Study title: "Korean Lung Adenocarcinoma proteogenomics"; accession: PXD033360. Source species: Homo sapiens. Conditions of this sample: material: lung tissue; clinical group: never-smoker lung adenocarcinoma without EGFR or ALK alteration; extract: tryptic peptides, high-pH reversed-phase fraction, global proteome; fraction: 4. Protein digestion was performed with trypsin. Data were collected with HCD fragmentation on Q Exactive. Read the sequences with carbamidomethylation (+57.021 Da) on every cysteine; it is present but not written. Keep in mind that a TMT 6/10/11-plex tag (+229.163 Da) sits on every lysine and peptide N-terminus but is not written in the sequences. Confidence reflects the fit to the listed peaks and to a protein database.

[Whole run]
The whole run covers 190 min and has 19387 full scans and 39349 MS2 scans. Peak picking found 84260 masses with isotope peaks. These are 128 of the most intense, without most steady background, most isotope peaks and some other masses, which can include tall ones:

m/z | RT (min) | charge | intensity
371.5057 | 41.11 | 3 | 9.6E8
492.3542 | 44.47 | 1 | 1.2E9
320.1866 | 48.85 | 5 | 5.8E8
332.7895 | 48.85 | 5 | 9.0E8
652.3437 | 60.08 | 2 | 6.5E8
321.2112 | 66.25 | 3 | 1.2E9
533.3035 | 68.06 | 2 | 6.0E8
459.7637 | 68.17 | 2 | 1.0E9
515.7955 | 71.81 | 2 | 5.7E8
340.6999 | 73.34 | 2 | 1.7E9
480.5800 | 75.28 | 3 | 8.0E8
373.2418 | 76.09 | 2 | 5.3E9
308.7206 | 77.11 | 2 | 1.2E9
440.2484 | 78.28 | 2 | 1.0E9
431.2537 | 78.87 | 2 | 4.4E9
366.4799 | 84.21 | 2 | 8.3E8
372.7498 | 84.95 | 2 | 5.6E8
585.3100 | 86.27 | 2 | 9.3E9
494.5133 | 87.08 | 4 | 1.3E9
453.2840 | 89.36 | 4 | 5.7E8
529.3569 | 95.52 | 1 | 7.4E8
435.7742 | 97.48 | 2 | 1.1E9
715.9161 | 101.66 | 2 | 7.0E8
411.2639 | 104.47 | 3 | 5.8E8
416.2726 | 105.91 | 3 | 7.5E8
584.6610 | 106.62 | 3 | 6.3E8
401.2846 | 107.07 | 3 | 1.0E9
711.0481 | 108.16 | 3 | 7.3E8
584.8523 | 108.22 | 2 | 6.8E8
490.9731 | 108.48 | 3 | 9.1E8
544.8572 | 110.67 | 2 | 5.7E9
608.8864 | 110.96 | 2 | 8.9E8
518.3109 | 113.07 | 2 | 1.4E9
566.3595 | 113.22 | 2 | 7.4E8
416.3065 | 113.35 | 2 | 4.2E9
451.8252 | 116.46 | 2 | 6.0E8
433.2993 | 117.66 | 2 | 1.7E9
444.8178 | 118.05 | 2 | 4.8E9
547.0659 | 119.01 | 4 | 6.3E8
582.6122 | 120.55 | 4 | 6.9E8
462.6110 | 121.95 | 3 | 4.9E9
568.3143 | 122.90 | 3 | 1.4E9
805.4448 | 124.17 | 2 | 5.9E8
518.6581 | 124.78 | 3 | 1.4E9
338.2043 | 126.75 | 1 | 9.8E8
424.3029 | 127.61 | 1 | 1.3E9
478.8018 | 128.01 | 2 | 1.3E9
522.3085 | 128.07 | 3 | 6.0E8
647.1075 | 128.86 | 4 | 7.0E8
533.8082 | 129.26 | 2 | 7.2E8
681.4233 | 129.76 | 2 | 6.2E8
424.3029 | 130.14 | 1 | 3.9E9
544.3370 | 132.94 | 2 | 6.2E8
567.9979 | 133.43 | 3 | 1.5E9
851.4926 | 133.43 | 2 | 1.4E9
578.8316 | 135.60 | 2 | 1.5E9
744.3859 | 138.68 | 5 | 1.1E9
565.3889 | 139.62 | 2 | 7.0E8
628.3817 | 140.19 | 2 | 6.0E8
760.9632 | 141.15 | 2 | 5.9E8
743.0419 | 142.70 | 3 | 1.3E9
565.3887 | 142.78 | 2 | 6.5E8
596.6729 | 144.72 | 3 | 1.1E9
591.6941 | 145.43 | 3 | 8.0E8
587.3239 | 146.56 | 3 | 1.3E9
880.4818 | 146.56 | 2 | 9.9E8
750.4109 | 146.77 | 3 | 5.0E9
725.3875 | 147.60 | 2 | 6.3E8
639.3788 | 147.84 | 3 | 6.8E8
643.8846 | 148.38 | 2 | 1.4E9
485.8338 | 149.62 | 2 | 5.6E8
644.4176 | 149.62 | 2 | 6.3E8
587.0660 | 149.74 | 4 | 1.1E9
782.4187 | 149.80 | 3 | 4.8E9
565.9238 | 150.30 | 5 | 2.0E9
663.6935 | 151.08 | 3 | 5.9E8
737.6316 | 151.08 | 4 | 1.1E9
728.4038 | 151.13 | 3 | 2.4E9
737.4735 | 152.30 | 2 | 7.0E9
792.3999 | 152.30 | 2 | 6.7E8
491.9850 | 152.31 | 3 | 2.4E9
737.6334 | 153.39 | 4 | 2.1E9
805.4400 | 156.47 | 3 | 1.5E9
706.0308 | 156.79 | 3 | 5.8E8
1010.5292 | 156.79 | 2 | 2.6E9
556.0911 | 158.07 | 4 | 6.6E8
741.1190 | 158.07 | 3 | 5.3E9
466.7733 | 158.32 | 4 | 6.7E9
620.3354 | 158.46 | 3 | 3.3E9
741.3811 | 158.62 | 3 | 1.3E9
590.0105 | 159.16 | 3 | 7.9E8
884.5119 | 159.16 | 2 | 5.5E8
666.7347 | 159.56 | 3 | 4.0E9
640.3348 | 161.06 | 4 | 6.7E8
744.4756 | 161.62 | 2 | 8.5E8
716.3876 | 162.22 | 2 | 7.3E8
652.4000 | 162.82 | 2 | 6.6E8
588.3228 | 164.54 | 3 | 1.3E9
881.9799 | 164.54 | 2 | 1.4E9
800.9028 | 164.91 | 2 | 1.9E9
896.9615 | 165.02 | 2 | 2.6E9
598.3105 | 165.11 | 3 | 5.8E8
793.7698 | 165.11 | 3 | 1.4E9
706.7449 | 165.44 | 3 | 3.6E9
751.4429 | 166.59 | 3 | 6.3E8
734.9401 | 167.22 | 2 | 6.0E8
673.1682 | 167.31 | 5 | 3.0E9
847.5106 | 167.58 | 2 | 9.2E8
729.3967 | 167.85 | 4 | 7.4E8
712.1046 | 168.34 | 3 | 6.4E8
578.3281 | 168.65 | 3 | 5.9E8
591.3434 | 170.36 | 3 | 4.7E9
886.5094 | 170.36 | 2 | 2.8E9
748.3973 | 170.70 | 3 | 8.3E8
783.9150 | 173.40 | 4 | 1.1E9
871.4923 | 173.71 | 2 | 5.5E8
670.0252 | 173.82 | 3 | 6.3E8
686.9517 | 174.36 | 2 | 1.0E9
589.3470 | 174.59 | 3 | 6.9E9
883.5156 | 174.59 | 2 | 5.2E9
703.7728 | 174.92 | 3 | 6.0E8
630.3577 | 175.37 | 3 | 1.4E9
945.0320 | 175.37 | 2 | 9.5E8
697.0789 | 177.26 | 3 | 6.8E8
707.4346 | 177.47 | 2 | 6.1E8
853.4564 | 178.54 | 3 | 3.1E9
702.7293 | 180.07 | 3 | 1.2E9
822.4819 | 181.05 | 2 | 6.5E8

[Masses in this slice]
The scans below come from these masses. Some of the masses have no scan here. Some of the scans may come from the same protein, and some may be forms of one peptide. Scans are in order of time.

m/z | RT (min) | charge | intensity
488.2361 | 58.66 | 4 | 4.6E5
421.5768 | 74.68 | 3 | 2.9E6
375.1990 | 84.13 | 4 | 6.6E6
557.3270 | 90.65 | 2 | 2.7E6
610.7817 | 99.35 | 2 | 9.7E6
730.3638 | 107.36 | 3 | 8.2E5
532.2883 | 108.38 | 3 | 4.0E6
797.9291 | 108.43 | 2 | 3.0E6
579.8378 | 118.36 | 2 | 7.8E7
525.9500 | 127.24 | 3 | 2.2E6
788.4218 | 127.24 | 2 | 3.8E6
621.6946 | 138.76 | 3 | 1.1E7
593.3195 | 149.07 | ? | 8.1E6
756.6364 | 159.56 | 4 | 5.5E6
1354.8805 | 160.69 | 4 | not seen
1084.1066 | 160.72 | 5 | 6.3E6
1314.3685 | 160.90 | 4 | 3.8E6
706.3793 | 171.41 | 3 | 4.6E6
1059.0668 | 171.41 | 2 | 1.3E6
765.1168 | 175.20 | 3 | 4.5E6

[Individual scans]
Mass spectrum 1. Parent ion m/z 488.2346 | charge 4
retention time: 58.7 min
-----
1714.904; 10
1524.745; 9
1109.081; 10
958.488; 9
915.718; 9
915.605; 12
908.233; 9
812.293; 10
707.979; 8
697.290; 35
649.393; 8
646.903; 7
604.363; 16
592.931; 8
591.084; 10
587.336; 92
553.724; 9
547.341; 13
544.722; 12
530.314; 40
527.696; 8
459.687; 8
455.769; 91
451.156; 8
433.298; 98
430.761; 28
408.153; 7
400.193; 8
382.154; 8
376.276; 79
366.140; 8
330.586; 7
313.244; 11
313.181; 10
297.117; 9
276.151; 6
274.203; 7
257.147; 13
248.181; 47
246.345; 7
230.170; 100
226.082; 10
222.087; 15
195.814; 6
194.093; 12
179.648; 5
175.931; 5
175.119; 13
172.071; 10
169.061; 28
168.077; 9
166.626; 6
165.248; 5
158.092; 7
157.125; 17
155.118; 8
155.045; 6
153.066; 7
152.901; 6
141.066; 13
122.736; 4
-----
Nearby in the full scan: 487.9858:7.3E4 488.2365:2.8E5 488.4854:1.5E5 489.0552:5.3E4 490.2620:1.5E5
Candidates: no peptide assigned

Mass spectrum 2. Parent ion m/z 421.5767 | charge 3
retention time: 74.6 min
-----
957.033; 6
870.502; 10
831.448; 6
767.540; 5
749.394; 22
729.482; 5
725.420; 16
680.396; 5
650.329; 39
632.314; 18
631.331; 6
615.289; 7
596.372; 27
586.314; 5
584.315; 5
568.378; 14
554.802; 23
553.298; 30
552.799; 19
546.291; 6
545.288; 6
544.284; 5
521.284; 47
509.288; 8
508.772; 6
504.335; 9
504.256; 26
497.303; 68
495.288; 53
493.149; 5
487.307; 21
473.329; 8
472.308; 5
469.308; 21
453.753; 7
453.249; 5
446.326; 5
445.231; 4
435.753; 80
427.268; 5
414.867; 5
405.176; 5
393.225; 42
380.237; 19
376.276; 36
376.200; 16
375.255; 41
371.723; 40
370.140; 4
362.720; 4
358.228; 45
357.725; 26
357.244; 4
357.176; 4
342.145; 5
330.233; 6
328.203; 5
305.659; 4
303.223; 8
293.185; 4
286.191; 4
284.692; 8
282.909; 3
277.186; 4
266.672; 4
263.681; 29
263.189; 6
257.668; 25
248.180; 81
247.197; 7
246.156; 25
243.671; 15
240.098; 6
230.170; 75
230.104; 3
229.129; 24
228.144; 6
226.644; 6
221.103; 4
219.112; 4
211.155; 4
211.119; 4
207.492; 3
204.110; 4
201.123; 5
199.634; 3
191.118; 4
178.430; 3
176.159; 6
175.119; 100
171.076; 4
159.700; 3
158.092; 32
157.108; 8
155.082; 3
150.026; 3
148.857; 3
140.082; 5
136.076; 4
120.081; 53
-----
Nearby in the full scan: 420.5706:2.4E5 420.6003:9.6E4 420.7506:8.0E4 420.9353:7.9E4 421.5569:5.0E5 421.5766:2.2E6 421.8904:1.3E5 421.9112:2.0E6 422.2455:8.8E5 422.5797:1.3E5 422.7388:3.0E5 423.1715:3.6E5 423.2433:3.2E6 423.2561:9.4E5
Candidates:
* QRVEQFAR (prob. 99%)
From: Serine hydroxymethyltransferase, mitochondrial (SHMT2, P34897)
Annotation:
175.119 → y1
435.753 → b5++
230.170 → cleaved tag
497.303 → b2-NH3
120.081 → immonium F
521.284 → y4
358.228 → b1
393.225 → y3
371.723 → b4++
650.329 → y5
158.092 → y1-NH3
596.372 → b3-NH3
504.256 → y4-NH3
257.668 → b2++
246.156 → y2
229.129 → y2-NH3
749.394 → y6
632.314 → y5-H2O
725.420 → b4-NH3
376.200 → y3-NH3
870.502 → b5
509.288 → b6++
157.108 → y1-H2O
228.144 → y2-H2O
330.233 → a1
453.249 → y7++
405.176 → EQF internal
357.176 → VEQ internal
191.118 → FA-CO internal
362.720 → b4-H2O++
219.112 → FA internal

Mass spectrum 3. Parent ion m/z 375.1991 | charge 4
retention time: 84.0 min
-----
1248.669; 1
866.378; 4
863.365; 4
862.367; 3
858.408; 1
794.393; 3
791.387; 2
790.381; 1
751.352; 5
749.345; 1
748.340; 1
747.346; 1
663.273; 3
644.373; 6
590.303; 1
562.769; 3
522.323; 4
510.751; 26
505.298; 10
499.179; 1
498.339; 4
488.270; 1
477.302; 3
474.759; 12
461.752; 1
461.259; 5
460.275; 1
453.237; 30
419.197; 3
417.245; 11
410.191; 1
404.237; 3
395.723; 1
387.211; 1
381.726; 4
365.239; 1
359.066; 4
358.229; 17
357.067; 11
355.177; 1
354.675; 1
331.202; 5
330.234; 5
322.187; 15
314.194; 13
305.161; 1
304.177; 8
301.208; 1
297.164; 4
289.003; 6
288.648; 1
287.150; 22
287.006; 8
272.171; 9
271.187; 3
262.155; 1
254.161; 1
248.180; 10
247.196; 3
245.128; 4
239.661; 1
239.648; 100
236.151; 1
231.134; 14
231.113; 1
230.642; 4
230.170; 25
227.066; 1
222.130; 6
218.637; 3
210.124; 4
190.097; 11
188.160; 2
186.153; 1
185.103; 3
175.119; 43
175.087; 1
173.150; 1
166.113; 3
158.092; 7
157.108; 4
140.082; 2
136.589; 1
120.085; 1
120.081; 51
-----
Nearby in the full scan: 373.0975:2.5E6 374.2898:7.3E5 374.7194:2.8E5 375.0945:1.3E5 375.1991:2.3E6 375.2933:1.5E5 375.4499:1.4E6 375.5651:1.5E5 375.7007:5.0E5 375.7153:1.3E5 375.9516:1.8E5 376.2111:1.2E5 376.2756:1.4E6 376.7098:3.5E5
Candidates:
* QFREDDFRR (prob. 99%)
From: Serine hydroxymethyltransferase, mitochondrial (SHMT2, P34897)
Annotation:
239.648 → y3++
120.081 → immonium F
175.119 → y1
453.237 → b5++
510.751 → b6++
230.170 → cleaved tag
358.229 → b1
231.134 → y3-NH3++
314.194 → y2-NH3
505.298 → b2
304.177 → FR internal
158.092 → y1-NH3
644.373 → b3-NH3
330.234 → a1
461.259 → y3-NH3
331.202 → b3++
157.108 → y1-H2O
297.164 → y4++
419.197 → y6++
166.113 → y2++
477.302 → a2
288.648 → y4-NH3++
460.275 → y3-H2O
387.211 → b4-NH3++
354.675 → y5++
395.723 → b4++
488.270 → b2-NH3
410.191 → y6-H2O++

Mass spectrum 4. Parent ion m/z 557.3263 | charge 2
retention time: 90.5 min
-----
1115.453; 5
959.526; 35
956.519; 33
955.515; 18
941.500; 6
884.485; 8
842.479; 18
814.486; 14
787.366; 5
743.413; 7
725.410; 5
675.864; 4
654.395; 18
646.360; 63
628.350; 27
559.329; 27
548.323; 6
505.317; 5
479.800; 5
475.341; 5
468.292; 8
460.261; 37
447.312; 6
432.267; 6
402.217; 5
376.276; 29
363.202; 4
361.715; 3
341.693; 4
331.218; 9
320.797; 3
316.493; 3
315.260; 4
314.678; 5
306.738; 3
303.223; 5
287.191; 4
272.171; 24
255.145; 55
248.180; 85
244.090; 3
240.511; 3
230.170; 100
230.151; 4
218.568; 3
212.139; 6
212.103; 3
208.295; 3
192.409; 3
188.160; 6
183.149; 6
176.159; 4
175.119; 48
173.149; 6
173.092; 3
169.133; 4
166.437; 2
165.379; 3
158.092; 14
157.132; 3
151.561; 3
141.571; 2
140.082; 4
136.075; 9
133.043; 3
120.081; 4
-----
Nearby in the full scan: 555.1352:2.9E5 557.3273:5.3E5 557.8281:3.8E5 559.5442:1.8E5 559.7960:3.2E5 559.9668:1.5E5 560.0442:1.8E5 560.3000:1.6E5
Candidates:
* TEVSPVPR (prob. 99%)
From: Ribosomal RNA-processing protein 8 (RRP8, O43159)
Annotation:
230.170 → cleaved tag
646.360 → b4
255.145 → y2-NH3
175.119 → y1
460.261 → b2
559.329 → b3
628.350 → b4-H2O
272.171 → y2
654.395 → y6
842.479 → b6
814.486 → a6
158.092 → y1-NH3
331.218 → b1
468.292 → y4
743.413 → b5
548.323 → prec-H2O++
432.267 → a2
303.223 → a1
725.410 → b5-H2O

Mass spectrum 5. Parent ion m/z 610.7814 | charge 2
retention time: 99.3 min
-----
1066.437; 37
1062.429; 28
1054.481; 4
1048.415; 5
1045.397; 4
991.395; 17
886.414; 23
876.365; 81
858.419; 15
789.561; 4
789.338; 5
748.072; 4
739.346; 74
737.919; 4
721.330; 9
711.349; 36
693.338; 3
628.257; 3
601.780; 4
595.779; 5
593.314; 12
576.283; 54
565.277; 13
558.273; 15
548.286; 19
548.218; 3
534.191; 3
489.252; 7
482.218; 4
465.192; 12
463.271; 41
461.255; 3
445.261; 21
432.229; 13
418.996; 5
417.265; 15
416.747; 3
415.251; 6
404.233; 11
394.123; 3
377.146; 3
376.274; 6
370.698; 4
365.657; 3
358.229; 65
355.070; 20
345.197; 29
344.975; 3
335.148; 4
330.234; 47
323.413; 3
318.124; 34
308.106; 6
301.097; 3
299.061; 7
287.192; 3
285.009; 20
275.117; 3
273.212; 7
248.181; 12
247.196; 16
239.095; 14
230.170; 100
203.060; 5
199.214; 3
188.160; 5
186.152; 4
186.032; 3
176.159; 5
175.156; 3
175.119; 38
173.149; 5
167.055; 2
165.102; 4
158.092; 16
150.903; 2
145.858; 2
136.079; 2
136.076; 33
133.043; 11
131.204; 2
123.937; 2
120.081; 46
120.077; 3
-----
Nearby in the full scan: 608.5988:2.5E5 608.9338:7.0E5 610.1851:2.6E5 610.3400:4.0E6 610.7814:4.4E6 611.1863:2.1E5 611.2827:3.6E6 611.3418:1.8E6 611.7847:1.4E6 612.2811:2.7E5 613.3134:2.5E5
Candidates:
* DSGSYFCR (prob. 99%)
From: Low affinity immunoglobulin gamma Fc region receptor III-B (FCGR3B, O75015) (or a close relative)
Annotation:
230.170 → cleaved tag
876.365 → y7
739.346 → b5
576.283 → b4
120.081 → immonium F
175.119 → y1
711.349 → a5
318.124 → y2-NH3
136.076 → immonium Y
345.197 → b1
886.414 → b6
548.286 → a4
158.092 → y1-NH3
558.273 → b4-H2O
858.419 → a6
432.229 → b2
465.192 → y3-NH3
404.233 → a2
133.043 → immonium C(cam)
721.330 → b5-H2O
489.252 → b3
308.106 → FC internal
789.338 → y6
482.218 → y3
601.780 → prec-H2O++
335.148 → y2
461.255 → a3
628.257 → y4-NH3

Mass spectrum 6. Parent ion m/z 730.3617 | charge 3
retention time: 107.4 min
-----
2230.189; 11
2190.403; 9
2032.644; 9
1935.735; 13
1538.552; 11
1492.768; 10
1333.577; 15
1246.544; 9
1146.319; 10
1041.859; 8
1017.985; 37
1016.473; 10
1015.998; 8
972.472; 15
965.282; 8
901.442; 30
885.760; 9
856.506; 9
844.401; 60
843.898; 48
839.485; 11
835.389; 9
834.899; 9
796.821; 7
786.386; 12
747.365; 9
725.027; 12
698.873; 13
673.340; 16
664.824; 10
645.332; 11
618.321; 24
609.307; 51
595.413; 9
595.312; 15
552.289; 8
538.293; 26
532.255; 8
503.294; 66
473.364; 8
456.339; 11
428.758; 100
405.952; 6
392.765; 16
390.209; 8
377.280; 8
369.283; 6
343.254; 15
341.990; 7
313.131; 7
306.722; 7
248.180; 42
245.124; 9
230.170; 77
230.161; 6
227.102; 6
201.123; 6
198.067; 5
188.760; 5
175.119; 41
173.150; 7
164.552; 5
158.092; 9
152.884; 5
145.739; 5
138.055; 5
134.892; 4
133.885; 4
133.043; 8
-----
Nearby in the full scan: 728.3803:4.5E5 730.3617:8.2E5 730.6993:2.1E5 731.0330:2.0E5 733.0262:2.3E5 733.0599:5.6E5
Candidates:
* LLREDSCNAGPEDIQSR (prob. 90%)
From: Muskelin (MKLN1, Q9UL63)
Annotation:
428.758 → b5++
230.170 → cleaved tag
503.294 → y4
844.401 → b13++ isotope
609.307 → b8++
843.898 → b13++
175.119 → y1
901.442 → y8
618.321 → y5
673.340 → b10++
1333.577 → y12
972.472 → y9
343.254 → b1
786.386 → b12++
839.485 → b5-NH3
456.339 → b2
664.824 → b10-NH3++
158.092 → y1-NH3
747.365 → y6
856.506 → b5
595.413 → b3-NH3
245.124 → y2-NH3
1246.544 → y11
835.389 → b13-NH3++
834.899 → b13-H2O++
552.289 → b7++
390.209 → y3
133.043 → immonium C(cam)
306.722 → b3++
227.102 → PE internal

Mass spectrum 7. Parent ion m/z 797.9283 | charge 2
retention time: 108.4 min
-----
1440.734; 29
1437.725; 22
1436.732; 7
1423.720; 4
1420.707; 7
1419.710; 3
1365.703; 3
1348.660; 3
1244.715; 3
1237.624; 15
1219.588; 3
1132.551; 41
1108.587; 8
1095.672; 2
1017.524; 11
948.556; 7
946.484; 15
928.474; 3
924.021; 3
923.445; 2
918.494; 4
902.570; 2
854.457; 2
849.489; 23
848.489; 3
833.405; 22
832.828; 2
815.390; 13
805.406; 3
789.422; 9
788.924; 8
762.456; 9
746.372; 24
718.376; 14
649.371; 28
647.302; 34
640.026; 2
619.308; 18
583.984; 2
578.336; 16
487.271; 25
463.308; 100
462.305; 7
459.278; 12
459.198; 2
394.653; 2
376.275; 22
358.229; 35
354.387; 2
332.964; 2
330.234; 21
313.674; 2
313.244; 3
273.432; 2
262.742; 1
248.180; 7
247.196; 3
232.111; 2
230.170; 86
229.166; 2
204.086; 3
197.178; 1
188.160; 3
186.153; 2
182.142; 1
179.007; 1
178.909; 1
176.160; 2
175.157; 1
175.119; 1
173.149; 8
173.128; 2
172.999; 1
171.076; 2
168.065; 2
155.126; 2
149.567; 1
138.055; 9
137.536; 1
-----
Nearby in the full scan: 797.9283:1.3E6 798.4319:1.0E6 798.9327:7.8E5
Candidates:
* QECVSLADSK (prob. 99%)
From: E3 ubiquitin-protein ligase DTX3L (DTX3L, Q8TDB6)
Annotation:
463.308 → y2
230.170 → cleaved tag
1132.551 → b8
358.229 → b1
647.302 → b3
649.371 → y4
487.271 → b2
746.372 → b4
849.489 → y6
376.275 → y1
833.405 → b5
330.234 → a1
578.336 → y3
1237.624 → y9
946.484 → b6
718.376 → a4
815.390 → b5-H2O
459.278 → a2
1017.524 → b7
762.456 → y5
789.422 → prec-NH3++
1108.587 → y8
788.924 → prec-H2O++
948.556 → y7
918.494 → a6
805.406 → a5
928.474 → b6-H2O
1219.588 → b9

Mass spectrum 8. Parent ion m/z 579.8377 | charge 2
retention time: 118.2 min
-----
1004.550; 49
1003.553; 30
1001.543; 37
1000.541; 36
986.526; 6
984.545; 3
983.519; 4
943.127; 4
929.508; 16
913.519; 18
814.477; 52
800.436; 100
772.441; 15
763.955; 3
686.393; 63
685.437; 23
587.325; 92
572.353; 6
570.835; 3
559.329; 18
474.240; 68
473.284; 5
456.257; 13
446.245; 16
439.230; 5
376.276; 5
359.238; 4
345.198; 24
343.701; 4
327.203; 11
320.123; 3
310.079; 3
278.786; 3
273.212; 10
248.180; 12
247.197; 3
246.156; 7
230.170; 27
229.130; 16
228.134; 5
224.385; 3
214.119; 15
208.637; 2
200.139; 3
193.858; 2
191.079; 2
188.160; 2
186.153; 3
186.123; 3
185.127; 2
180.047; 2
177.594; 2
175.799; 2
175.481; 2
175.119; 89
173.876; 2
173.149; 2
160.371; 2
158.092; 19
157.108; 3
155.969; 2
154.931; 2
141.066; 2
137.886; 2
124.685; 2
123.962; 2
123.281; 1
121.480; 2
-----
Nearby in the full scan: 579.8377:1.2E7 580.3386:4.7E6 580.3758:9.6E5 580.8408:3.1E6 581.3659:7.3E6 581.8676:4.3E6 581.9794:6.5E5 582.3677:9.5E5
Candidates:
* DEIVNIAR (prob. 99%)
From: Large ribosomal subunit protein uL11 (RPL12, P30050)
Annotation:
800.436 → b5
587.325 → b3
175.119 → y1
474.240 → b2
686.393 → b4
814.477 → y7
230.170 → cleaved tag
345.198 → b1
685.437 → y6
158.092 → y1-NH3
913.519 → b6
559.329 → a3
229.130 → y2-NH3
446.245 → a2
214.119 → VN internal
772.441 → a5
456.257 → y4-NH3
327.203 → IVN internal
246.156 → y2
572.353 → y5
228.134 → NI internal
473.284 → y4
359.238 → y3
200.139 → NI-CO internal
186.123 → VN-CO internal
570.835 → prec-H2O++
157.108 → y1-H2O
185.127 → IA internal

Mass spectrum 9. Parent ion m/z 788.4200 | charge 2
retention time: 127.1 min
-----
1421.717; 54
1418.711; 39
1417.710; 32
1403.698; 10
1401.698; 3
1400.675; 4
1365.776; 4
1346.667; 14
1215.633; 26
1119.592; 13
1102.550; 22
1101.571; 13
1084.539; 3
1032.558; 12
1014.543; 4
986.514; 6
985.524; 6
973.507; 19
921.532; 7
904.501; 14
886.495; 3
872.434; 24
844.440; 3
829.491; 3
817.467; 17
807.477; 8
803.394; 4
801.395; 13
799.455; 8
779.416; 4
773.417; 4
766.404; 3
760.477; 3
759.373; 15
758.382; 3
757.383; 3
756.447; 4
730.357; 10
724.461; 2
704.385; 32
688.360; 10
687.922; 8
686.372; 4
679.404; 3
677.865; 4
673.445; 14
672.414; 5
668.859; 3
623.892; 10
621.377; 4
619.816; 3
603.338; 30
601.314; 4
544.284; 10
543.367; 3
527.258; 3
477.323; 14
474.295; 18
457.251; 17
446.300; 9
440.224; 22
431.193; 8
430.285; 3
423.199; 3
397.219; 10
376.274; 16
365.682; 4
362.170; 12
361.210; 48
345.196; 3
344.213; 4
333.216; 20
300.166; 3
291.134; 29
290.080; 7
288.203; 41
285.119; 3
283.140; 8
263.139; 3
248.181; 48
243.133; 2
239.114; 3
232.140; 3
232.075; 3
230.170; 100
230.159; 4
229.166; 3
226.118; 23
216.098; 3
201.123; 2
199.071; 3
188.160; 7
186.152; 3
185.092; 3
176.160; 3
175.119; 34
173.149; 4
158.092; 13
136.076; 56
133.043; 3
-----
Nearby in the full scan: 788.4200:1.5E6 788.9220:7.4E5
Candidates:
* MLETLSQSPQGR (prob. 99%)
From: Poly(rC)-binding protein 1 (PCBP1, Q15365)
Annotation:
230.170 → cleaved tag
361.210 → b1
175.119 → y1
704.385 → b4
603.338 → b3
1215.633 → y11
440.224 → y4-NH3
1102.550 → y10
333.216 → a1
973.507 → y9
474.295 → b2
817.467 → b5
457.251 → y4
759.373 → y7
904.501 → b6
1101.571 → b8-H2O
158.092 → y1-NH3
1119.592 → b8
1032.558 → b7
544.284 → y5
446.300 → a2
799.455 → b5-H2O
283.140 → PQG internal
686.372 → b4-H2O
1014.543 → b7-H2O
779.416 → prec-H2O++
232.140 → y2
527.258 → y5-NH3
1084.539 → y10-H2O
886.495 → b6-H2O

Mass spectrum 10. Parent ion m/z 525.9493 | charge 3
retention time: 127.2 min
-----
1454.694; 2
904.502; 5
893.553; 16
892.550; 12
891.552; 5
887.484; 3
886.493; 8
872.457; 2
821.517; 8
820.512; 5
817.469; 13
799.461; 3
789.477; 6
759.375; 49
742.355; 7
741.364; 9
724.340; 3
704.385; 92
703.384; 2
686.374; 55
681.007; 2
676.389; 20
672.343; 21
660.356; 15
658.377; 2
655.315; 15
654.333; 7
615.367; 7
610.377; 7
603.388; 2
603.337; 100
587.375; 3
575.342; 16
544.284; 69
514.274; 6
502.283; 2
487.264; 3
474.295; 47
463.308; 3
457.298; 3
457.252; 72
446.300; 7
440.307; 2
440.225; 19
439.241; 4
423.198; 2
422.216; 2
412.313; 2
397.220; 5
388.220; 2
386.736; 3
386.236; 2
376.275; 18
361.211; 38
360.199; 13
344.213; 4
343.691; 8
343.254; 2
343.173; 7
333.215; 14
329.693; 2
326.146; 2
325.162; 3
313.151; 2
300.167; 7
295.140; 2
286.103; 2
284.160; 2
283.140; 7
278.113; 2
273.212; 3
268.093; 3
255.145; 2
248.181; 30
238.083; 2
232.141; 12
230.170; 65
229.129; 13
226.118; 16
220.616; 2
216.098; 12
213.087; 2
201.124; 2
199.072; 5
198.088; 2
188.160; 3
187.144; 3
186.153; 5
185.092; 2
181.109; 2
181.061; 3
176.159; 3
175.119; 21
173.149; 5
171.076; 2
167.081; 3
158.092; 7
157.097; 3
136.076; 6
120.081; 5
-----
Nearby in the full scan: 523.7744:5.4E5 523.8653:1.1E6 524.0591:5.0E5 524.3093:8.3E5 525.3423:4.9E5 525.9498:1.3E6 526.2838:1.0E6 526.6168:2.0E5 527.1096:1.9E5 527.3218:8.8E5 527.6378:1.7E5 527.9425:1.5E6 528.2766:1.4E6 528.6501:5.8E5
The same neutral mass as scan 9, in a different charge state and at about the same time. The peaks in common include scan 9's b4, b5, b6, y1, y2, y4, y5 and y7.
Candidates:
* MLETLSQSPQGR (prob. 99%)
From: Poly(rC)-binding protein 1 (PCBP1, Q15365)
Annotation:
603.337 → b3
704.385 → b4
457.252 → y4
544.284 → y5
230.170 → cleaved tag
686.374 → b4-H2O
759.375 → y7
474.295 → b2
361.211 → b1
672.343 → y6
175.119 → y1
676.389 → a4
440.225 → y4-NH3
575.342 → a3
226.118 → PQ internal
655.315 → y6-NH3
333.215 → a1
360.199 → y3
229.129 → y4++
817.469 → b5
216.098 → SQ internal
232.141 → y2
741.364 → y7-H2O
886.493 → b6-H2O
446.300 → a2
283.140 → PQG internal
654.333 → y6-H2O
158.092 → y1-NH3
343.173 → y3-NH3
742.355 → y7-NH3
789.477 → a5
904.502 → b6
439.241 → y4-H2O
799.461 → b5-H2O
157.097 → SP-CO internal
167.081 → SP-H2O internal
872.457 → y8
295.140 → QSP-H2O internal
220.616 → y4-NH3++
185.092 → SP internal
198.088 → SQ-H2O internal
313.151 → QSP internal
201.124 → LS internal

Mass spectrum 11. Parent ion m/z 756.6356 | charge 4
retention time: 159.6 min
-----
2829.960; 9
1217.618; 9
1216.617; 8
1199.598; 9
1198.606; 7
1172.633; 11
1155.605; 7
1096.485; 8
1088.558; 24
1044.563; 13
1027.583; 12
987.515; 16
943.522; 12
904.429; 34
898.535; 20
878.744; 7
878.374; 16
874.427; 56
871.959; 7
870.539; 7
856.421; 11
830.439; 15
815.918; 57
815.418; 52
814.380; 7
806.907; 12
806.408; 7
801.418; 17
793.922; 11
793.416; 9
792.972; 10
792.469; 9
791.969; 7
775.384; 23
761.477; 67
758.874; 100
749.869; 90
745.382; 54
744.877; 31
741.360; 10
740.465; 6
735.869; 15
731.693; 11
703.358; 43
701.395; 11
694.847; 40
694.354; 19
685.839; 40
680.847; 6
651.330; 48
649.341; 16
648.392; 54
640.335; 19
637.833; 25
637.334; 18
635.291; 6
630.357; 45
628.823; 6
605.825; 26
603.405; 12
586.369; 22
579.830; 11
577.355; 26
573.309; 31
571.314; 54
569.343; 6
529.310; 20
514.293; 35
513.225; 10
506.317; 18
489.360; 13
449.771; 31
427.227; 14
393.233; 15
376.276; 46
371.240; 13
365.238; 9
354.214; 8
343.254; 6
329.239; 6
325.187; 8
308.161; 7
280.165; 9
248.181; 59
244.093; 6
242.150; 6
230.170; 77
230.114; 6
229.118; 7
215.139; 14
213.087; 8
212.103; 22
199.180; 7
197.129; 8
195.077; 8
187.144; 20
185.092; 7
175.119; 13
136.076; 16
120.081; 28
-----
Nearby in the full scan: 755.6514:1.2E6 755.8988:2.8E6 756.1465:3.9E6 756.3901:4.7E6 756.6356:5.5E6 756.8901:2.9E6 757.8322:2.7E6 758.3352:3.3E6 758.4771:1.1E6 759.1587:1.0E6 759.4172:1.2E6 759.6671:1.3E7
Candidates:
* YLAALHENCSQLIQTIEDTGTIM(+15.99)R isolated at M+1 (prob. 98%)
From: Coiled-coil domain-containing protein 22 (CCDC22, O60826)
Annotation:
758.874 → b11++
749.869 → b11-H2O++
230.170 → cleaved tag
761.477 → b5
815.918 → b12++ isotope
874.427 → y8-CH4SO
648.392 → b4
571.314 → b8++
745.382 → y13-NH3++
815.418 → b12++
651.330 → b9++
630.357 → y6-CH4SO
694.847 → b10++
685.839 → b10-H2O++
514.293 → b7++
449.771 → b6++
577.355 → b3
1088.558 → y10-CH4SO
212.103 → QT-H2O internal
187.144 → TI-CO internal
529.310 → y5-CH4SO
898.535 → b6
694.354 → y6
506.317 → b2
987.515 → y9-CH4SO
136.076 → immonium Y
393.233 → b1
215.139 → TI internal
175.119 → y1
371.240 → y3-CH4SO
1027.583 → b7
806.907 → b12-NH3++
365.238 → a1
1217.618 → y11-CH4SO isotope
1216.617 → y11-CH4SO
197.129 → TI-H2O internal
871.959 → b13++
870.539 → a6
806.408 → b12-H2O++
244.093 → EN internal
242.150 → QL internal
230.114 → QT internal

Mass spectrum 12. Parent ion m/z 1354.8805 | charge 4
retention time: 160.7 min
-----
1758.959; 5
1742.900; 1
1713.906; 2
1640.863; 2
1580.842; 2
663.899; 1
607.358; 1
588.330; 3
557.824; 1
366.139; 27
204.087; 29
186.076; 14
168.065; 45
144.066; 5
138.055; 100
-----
Candidates:
* RSDSVILNVLYGPDAPTISPLN(+2336.85)TSYR isolated at M+2 (prob. 90%)
From: Cell adhesion molecule CEACAM5 (CEACAM5, P06731)
Annotation:
138.055 → oxonium HexNAc fragment
168.065 → oxonium HexNAc-2H2O
204.087 → oxonium HexNAc
366.139 → oxonium HexHexNAc
186.076 → oxonium HexNAc-H2O
1758.959 → b14
144.066 → oxonium HexNAc fragment
588.330 → b3
1640.863 → Y1++
1713.906 → Y1+Fuc++
557.824 → b8++
607.358 → b9++
663.899 → b10++

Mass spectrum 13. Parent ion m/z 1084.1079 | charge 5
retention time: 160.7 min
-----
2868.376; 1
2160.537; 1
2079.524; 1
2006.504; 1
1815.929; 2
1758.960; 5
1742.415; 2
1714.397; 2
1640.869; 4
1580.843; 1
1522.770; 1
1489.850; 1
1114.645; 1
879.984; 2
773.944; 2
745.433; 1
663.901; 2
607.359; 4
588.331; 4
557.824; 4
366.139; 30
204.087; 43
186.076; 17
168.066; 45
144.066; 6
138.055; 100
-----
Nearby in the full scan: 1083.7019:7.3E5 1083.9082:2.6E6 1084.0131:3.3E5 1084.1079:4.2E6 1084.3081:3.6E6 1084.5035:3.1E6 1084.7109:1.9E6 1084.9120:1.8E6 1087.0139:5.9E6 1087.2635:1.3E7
Candidates:
* RSDSVILNVLYGPDAPTISPLNTSYR with an N-glycan of about 2337 Da, composition not settled, taking the precursor as the M+2 isotope peak (prob. 90%)
From: Cell adhesion molecule CEACAM5 (CEACAM5, P06731)
Annotation:
138.055 → oxonium HexNAc fragment
168.066 → oxonium HexNAc-2H2O
204.087 → oxonium HexNAc
366.139 → oxonium HexHexNAc
186.076 → oxonium HexNAc-H2O
144.066 → oxonium HexNAc fragment
1758.960 → b14
607.359 → b9++
1640.869 → Y1++
557.824 → b8++
588.331 → b3
879.984 → b14++
663.901 → b10++
1742.415 → Y2++
773.944 → b12++
745.433 → b11++
1114.645 → b8
1489.850 → b11

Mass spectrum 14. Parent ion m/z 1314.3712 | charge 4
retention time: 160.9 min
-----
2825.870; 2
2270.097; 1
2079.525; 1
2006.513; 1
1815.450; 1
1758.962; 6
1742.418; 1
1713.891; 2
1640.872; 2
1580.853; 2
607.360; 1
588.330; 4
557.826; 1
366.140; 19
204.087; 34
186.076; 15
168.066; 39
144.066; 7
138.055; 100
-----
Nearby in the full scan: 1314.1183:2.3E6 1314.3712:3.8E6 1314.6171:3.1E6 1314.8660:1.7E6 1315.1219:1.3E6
Candidates: unknown

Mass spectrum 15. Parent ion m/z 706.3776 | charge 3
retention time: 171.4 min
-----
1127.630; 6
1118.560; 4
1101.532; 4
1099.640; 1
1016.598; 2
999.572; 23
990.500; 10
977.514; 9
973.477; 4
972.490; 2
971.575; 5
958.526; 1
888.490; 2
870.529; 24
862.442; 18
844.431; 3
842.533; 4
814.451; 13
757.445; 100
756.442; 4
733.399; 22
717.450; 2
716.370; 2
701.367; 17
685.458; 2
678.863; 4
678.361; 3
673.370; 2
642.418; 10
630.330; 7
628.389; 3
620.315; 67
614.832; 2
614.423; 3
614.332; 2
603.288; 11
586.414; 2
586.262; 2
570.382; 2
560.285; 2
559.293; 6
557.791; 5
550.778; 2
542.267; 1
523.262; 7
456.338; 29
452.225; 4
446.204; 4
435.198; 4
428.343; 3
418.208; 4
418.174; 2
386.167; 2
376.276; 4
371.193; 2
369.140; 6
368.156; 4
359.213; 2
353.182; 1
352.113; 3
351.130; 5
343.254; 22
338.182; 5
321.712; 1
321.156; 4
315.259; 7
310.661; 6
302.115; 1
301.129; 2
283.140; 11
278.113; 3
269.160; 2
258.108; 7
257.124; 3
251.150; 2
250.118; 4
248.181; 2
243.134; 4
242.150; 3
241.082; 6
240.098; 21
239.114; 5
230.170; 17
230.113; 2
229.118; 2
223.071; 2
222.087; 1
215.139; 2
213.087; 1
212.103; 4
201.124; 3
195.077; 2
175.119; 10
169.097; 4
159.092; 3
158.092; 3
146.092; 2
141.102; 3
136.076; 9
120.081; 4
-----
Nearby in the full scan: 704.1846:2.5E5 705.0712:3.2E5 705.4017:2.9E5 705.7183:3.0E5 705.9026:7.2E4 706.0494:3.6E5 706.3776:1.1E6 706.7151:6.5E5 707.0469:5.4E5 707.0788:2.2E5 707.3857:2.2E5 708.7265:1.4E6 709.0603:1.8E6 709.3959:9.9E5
Candidates:
* LLWDLEQQELPANYR (prob. 99%)
From: Ras-interacting protein 1 (RASIP1, Q5U651)
Annotation:
757.445 → b4
620.315 → y5
456.338 → b2
870.529 → b5
999.572 → b6
733.399 → y6
343.254 → b1
240.098 → EQ-H2O internal
862.442 → y7
230.170 → cleaved tag
603.288 → y5-NH3
283.140 → PAN internal
642.418 → b3
990.500 → y8
175.119 → y1
136.076 → immonium Y
523.262 → y4
258.108 → EQ internal
315.259 → a1
310.661 → y5++
1127.630 → b7
338.182 → y2
971.575 → a6
243.134 → LE internal
435.198 → y3-NH3
169.097 → PA internal
973.477 → y8-NH3
1101.532 → y9-NH3
1118.560 → y9
446.204 → PANY internal
452.225 → y3
368.156 → EQQ-H2O internal
842.533 → a5
321.156 → y2-NH3
250.118 → NY-CO internal
428.343 → a2
257.124 → QQ internal
201.124 → DL-CO internal
614.423 → a3
141.102 → PA-CO internal
158.092 → y1-NH3
844.431 → y7-H2O
278.113 → NY internal
159.092 → immonium W
215.139 → LE-CO internal
371.193 → LEQ internal
716.370 → y6-NH3
972.490 → y8-H2O
550.778 → y9-H2O++
229.118 → DL internal
386.167 → EQQ internal
230.113 → EQ-CO internal
353.182 → LEQ-H2O internal
302.115 → WD internal
1099.640 → a7

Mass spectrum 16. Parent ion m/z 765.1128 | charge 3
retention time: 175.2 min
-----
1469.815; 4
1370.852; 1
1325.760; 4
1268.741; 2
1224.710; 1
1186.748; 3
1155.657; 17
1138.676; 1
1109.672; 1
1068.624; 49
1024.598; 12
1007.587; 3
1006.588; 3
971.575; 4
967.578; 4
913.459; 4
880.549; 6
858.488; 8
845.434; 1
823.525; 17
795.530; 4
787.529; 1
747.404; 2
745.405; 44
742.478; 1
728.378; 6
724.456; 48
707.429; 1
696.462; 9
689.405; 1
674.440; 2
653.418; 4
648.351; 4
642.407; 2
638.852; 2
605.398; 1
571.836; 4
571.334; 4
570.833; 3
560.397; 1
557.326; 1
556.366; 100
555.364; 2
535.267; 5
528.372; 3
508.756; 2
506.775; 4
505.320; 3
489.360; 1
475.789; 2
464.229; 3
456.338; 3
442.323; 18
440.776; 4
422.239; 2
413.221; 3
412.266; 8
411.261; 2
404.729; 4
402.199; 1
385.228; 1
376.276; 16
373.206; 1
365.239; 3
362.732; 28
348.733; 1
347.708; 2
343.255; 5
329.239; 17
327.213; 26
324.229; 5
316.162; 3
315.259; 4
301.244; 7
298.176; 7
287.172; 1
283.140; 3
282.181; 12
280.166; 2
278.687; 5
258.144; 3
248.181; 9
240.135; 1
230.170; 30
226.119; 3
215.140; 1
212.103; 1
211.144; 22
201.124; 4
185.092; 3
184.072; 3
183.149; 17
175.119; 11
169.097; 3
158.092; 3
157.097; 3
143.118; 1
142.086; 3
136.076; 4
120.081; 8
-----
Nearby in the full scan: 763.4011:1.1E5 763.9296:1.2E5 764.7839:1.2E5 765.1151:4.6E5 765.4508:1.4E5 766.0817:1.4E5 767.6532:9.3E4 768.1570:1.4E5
Candidates:
* VINPAVGSGLSPLLPLAMSAR isolated at M+1 (prob. 99%)
From: Coiled-coil domain-containing protein 22 (CCDC22, O60826)
Annotation:
556.366 → b3
1068.624 → y10
724.456 → b5
745.405 → y7
230.170 → cleaved tag
211.144 → PL internal
442.323 → b2
1155.657 → y11
329.239 → b1
183.149 → PL-CO internal
823.525 → b6
282.181 → PLA internal
1024.598 → b9
175.119 → y1
696.462 → a5
858.488 → y8
301.244 → a1
298.176 → LSP internal
728.378 → y7-NH3
880.549 → b7
535.267 → y5
324.229 → PLL internal
795.530 → a6
201.124 → LS internal
967.578 → b8
971.575 → y9
1325.760 → y13
653.418 → b4
1469.815 → y15
648.351 → y6
157.097 → VG internal
185.092 → SP internal
528.372 → a3
258.144 → SGL internal
413.221 → PLAM internal
1007.587 → b9-H2O isotope
283.140 → NPA internal
1006.588 → b9-H2O
464.229 → y4
158.092 → y1-NH3
169.097 → PA internal
316.162 → y3-NH3
1268.741 → y12
280.166 → LSP-H2O internal
411.261 → LSPL internal
373.206 → y7++
707.429 → b5-NH3
212.103 → NP internal
240.135 → SGL-H2O internal
1224.710 → b11

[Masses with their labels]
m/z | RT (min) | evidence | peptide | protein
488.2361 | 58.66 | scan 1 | unassigned | -
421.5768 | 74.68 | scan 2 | QRVEQFAR | SHMT2
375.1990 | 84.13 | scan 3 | QFREDDFRR | SHMT2
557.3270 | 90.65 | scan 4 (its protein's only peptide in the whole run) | TEVSPVPR | RRP8 (rests on one peptide)
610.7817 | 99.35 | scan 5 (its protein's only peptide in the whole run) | DSGSYFCR | FCGR3B (or a close relative) (rests on one peptide)
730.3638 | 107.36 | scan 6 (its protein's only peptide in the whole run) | LLREDSCNAGPEDIQSR | MKLN1 (rests on one peptide)
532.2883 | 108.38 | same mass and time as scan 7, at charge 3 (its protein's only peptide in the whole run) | QECVSLADSK | DTX3L (rests on one peptide)
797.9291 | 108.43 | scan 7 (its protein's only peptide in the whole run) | QECVSLADSK | DTX3L (rests on one peptide)
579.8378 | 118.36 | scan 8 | DEIVNIAR | RPL12
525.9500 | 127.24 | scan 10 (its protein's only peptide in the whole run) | MLETLSQSPQGR | PCBP1 (rests on one peptide)
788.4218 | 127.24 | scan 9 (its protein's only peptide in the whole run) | MLETLSQSPQGR | PCBP1 (rests on one peptide)
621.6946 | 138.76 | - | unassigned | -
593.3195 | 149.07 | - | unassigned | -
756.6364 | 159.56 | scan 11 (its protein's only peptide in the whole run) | YLAALHENCSQLIQTIEDTGTIM(+15.99)R isolated at M+1 | CCDC22 (rests on one peptide)
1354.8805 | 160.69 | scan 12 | RSDSVILNVLYGPDAPTISPLN(+2336.85)TSYR isolated at M+2 | CEACAM5
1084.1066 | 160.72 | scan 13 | RSDSVILNVLYGPDAPTISPLNTSYR, glycosylated (about 2337 Da of glycan, composition uncertain), taking the precursor as the M+2 isotope peak | CEACAM5
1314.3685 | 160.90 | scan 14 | unassigned | -
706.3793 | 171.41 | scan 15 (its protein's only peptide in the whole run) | LLWDLEQQELPANYR | RASIP1 (rests on one peptide)
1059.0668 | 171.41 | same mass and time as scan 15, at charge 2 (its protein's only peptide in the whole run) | LLWDLEQQELPANYR | RASIP1 (rests on one peptide)
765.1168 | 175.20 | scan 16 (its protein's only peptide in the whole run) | VINPAVGSGLSPLLPLAMSAR isolated at M+1 | CCDC22 (rests on one peptide)

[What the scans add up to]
- Scans 2 and 3: 2 peptides of Serine hydroxymethyltransferase, mitochondrial (SHMT2, P34897). These scans cover residues 435-443 and 487-494 of its 504 residues.
- Scans 11 and 16: 2 peptides of Coiled-coil domain-containing protein 22 (CCDC22, O60826). These scans cover residues 44-64 and 559-582 of its 627 residues.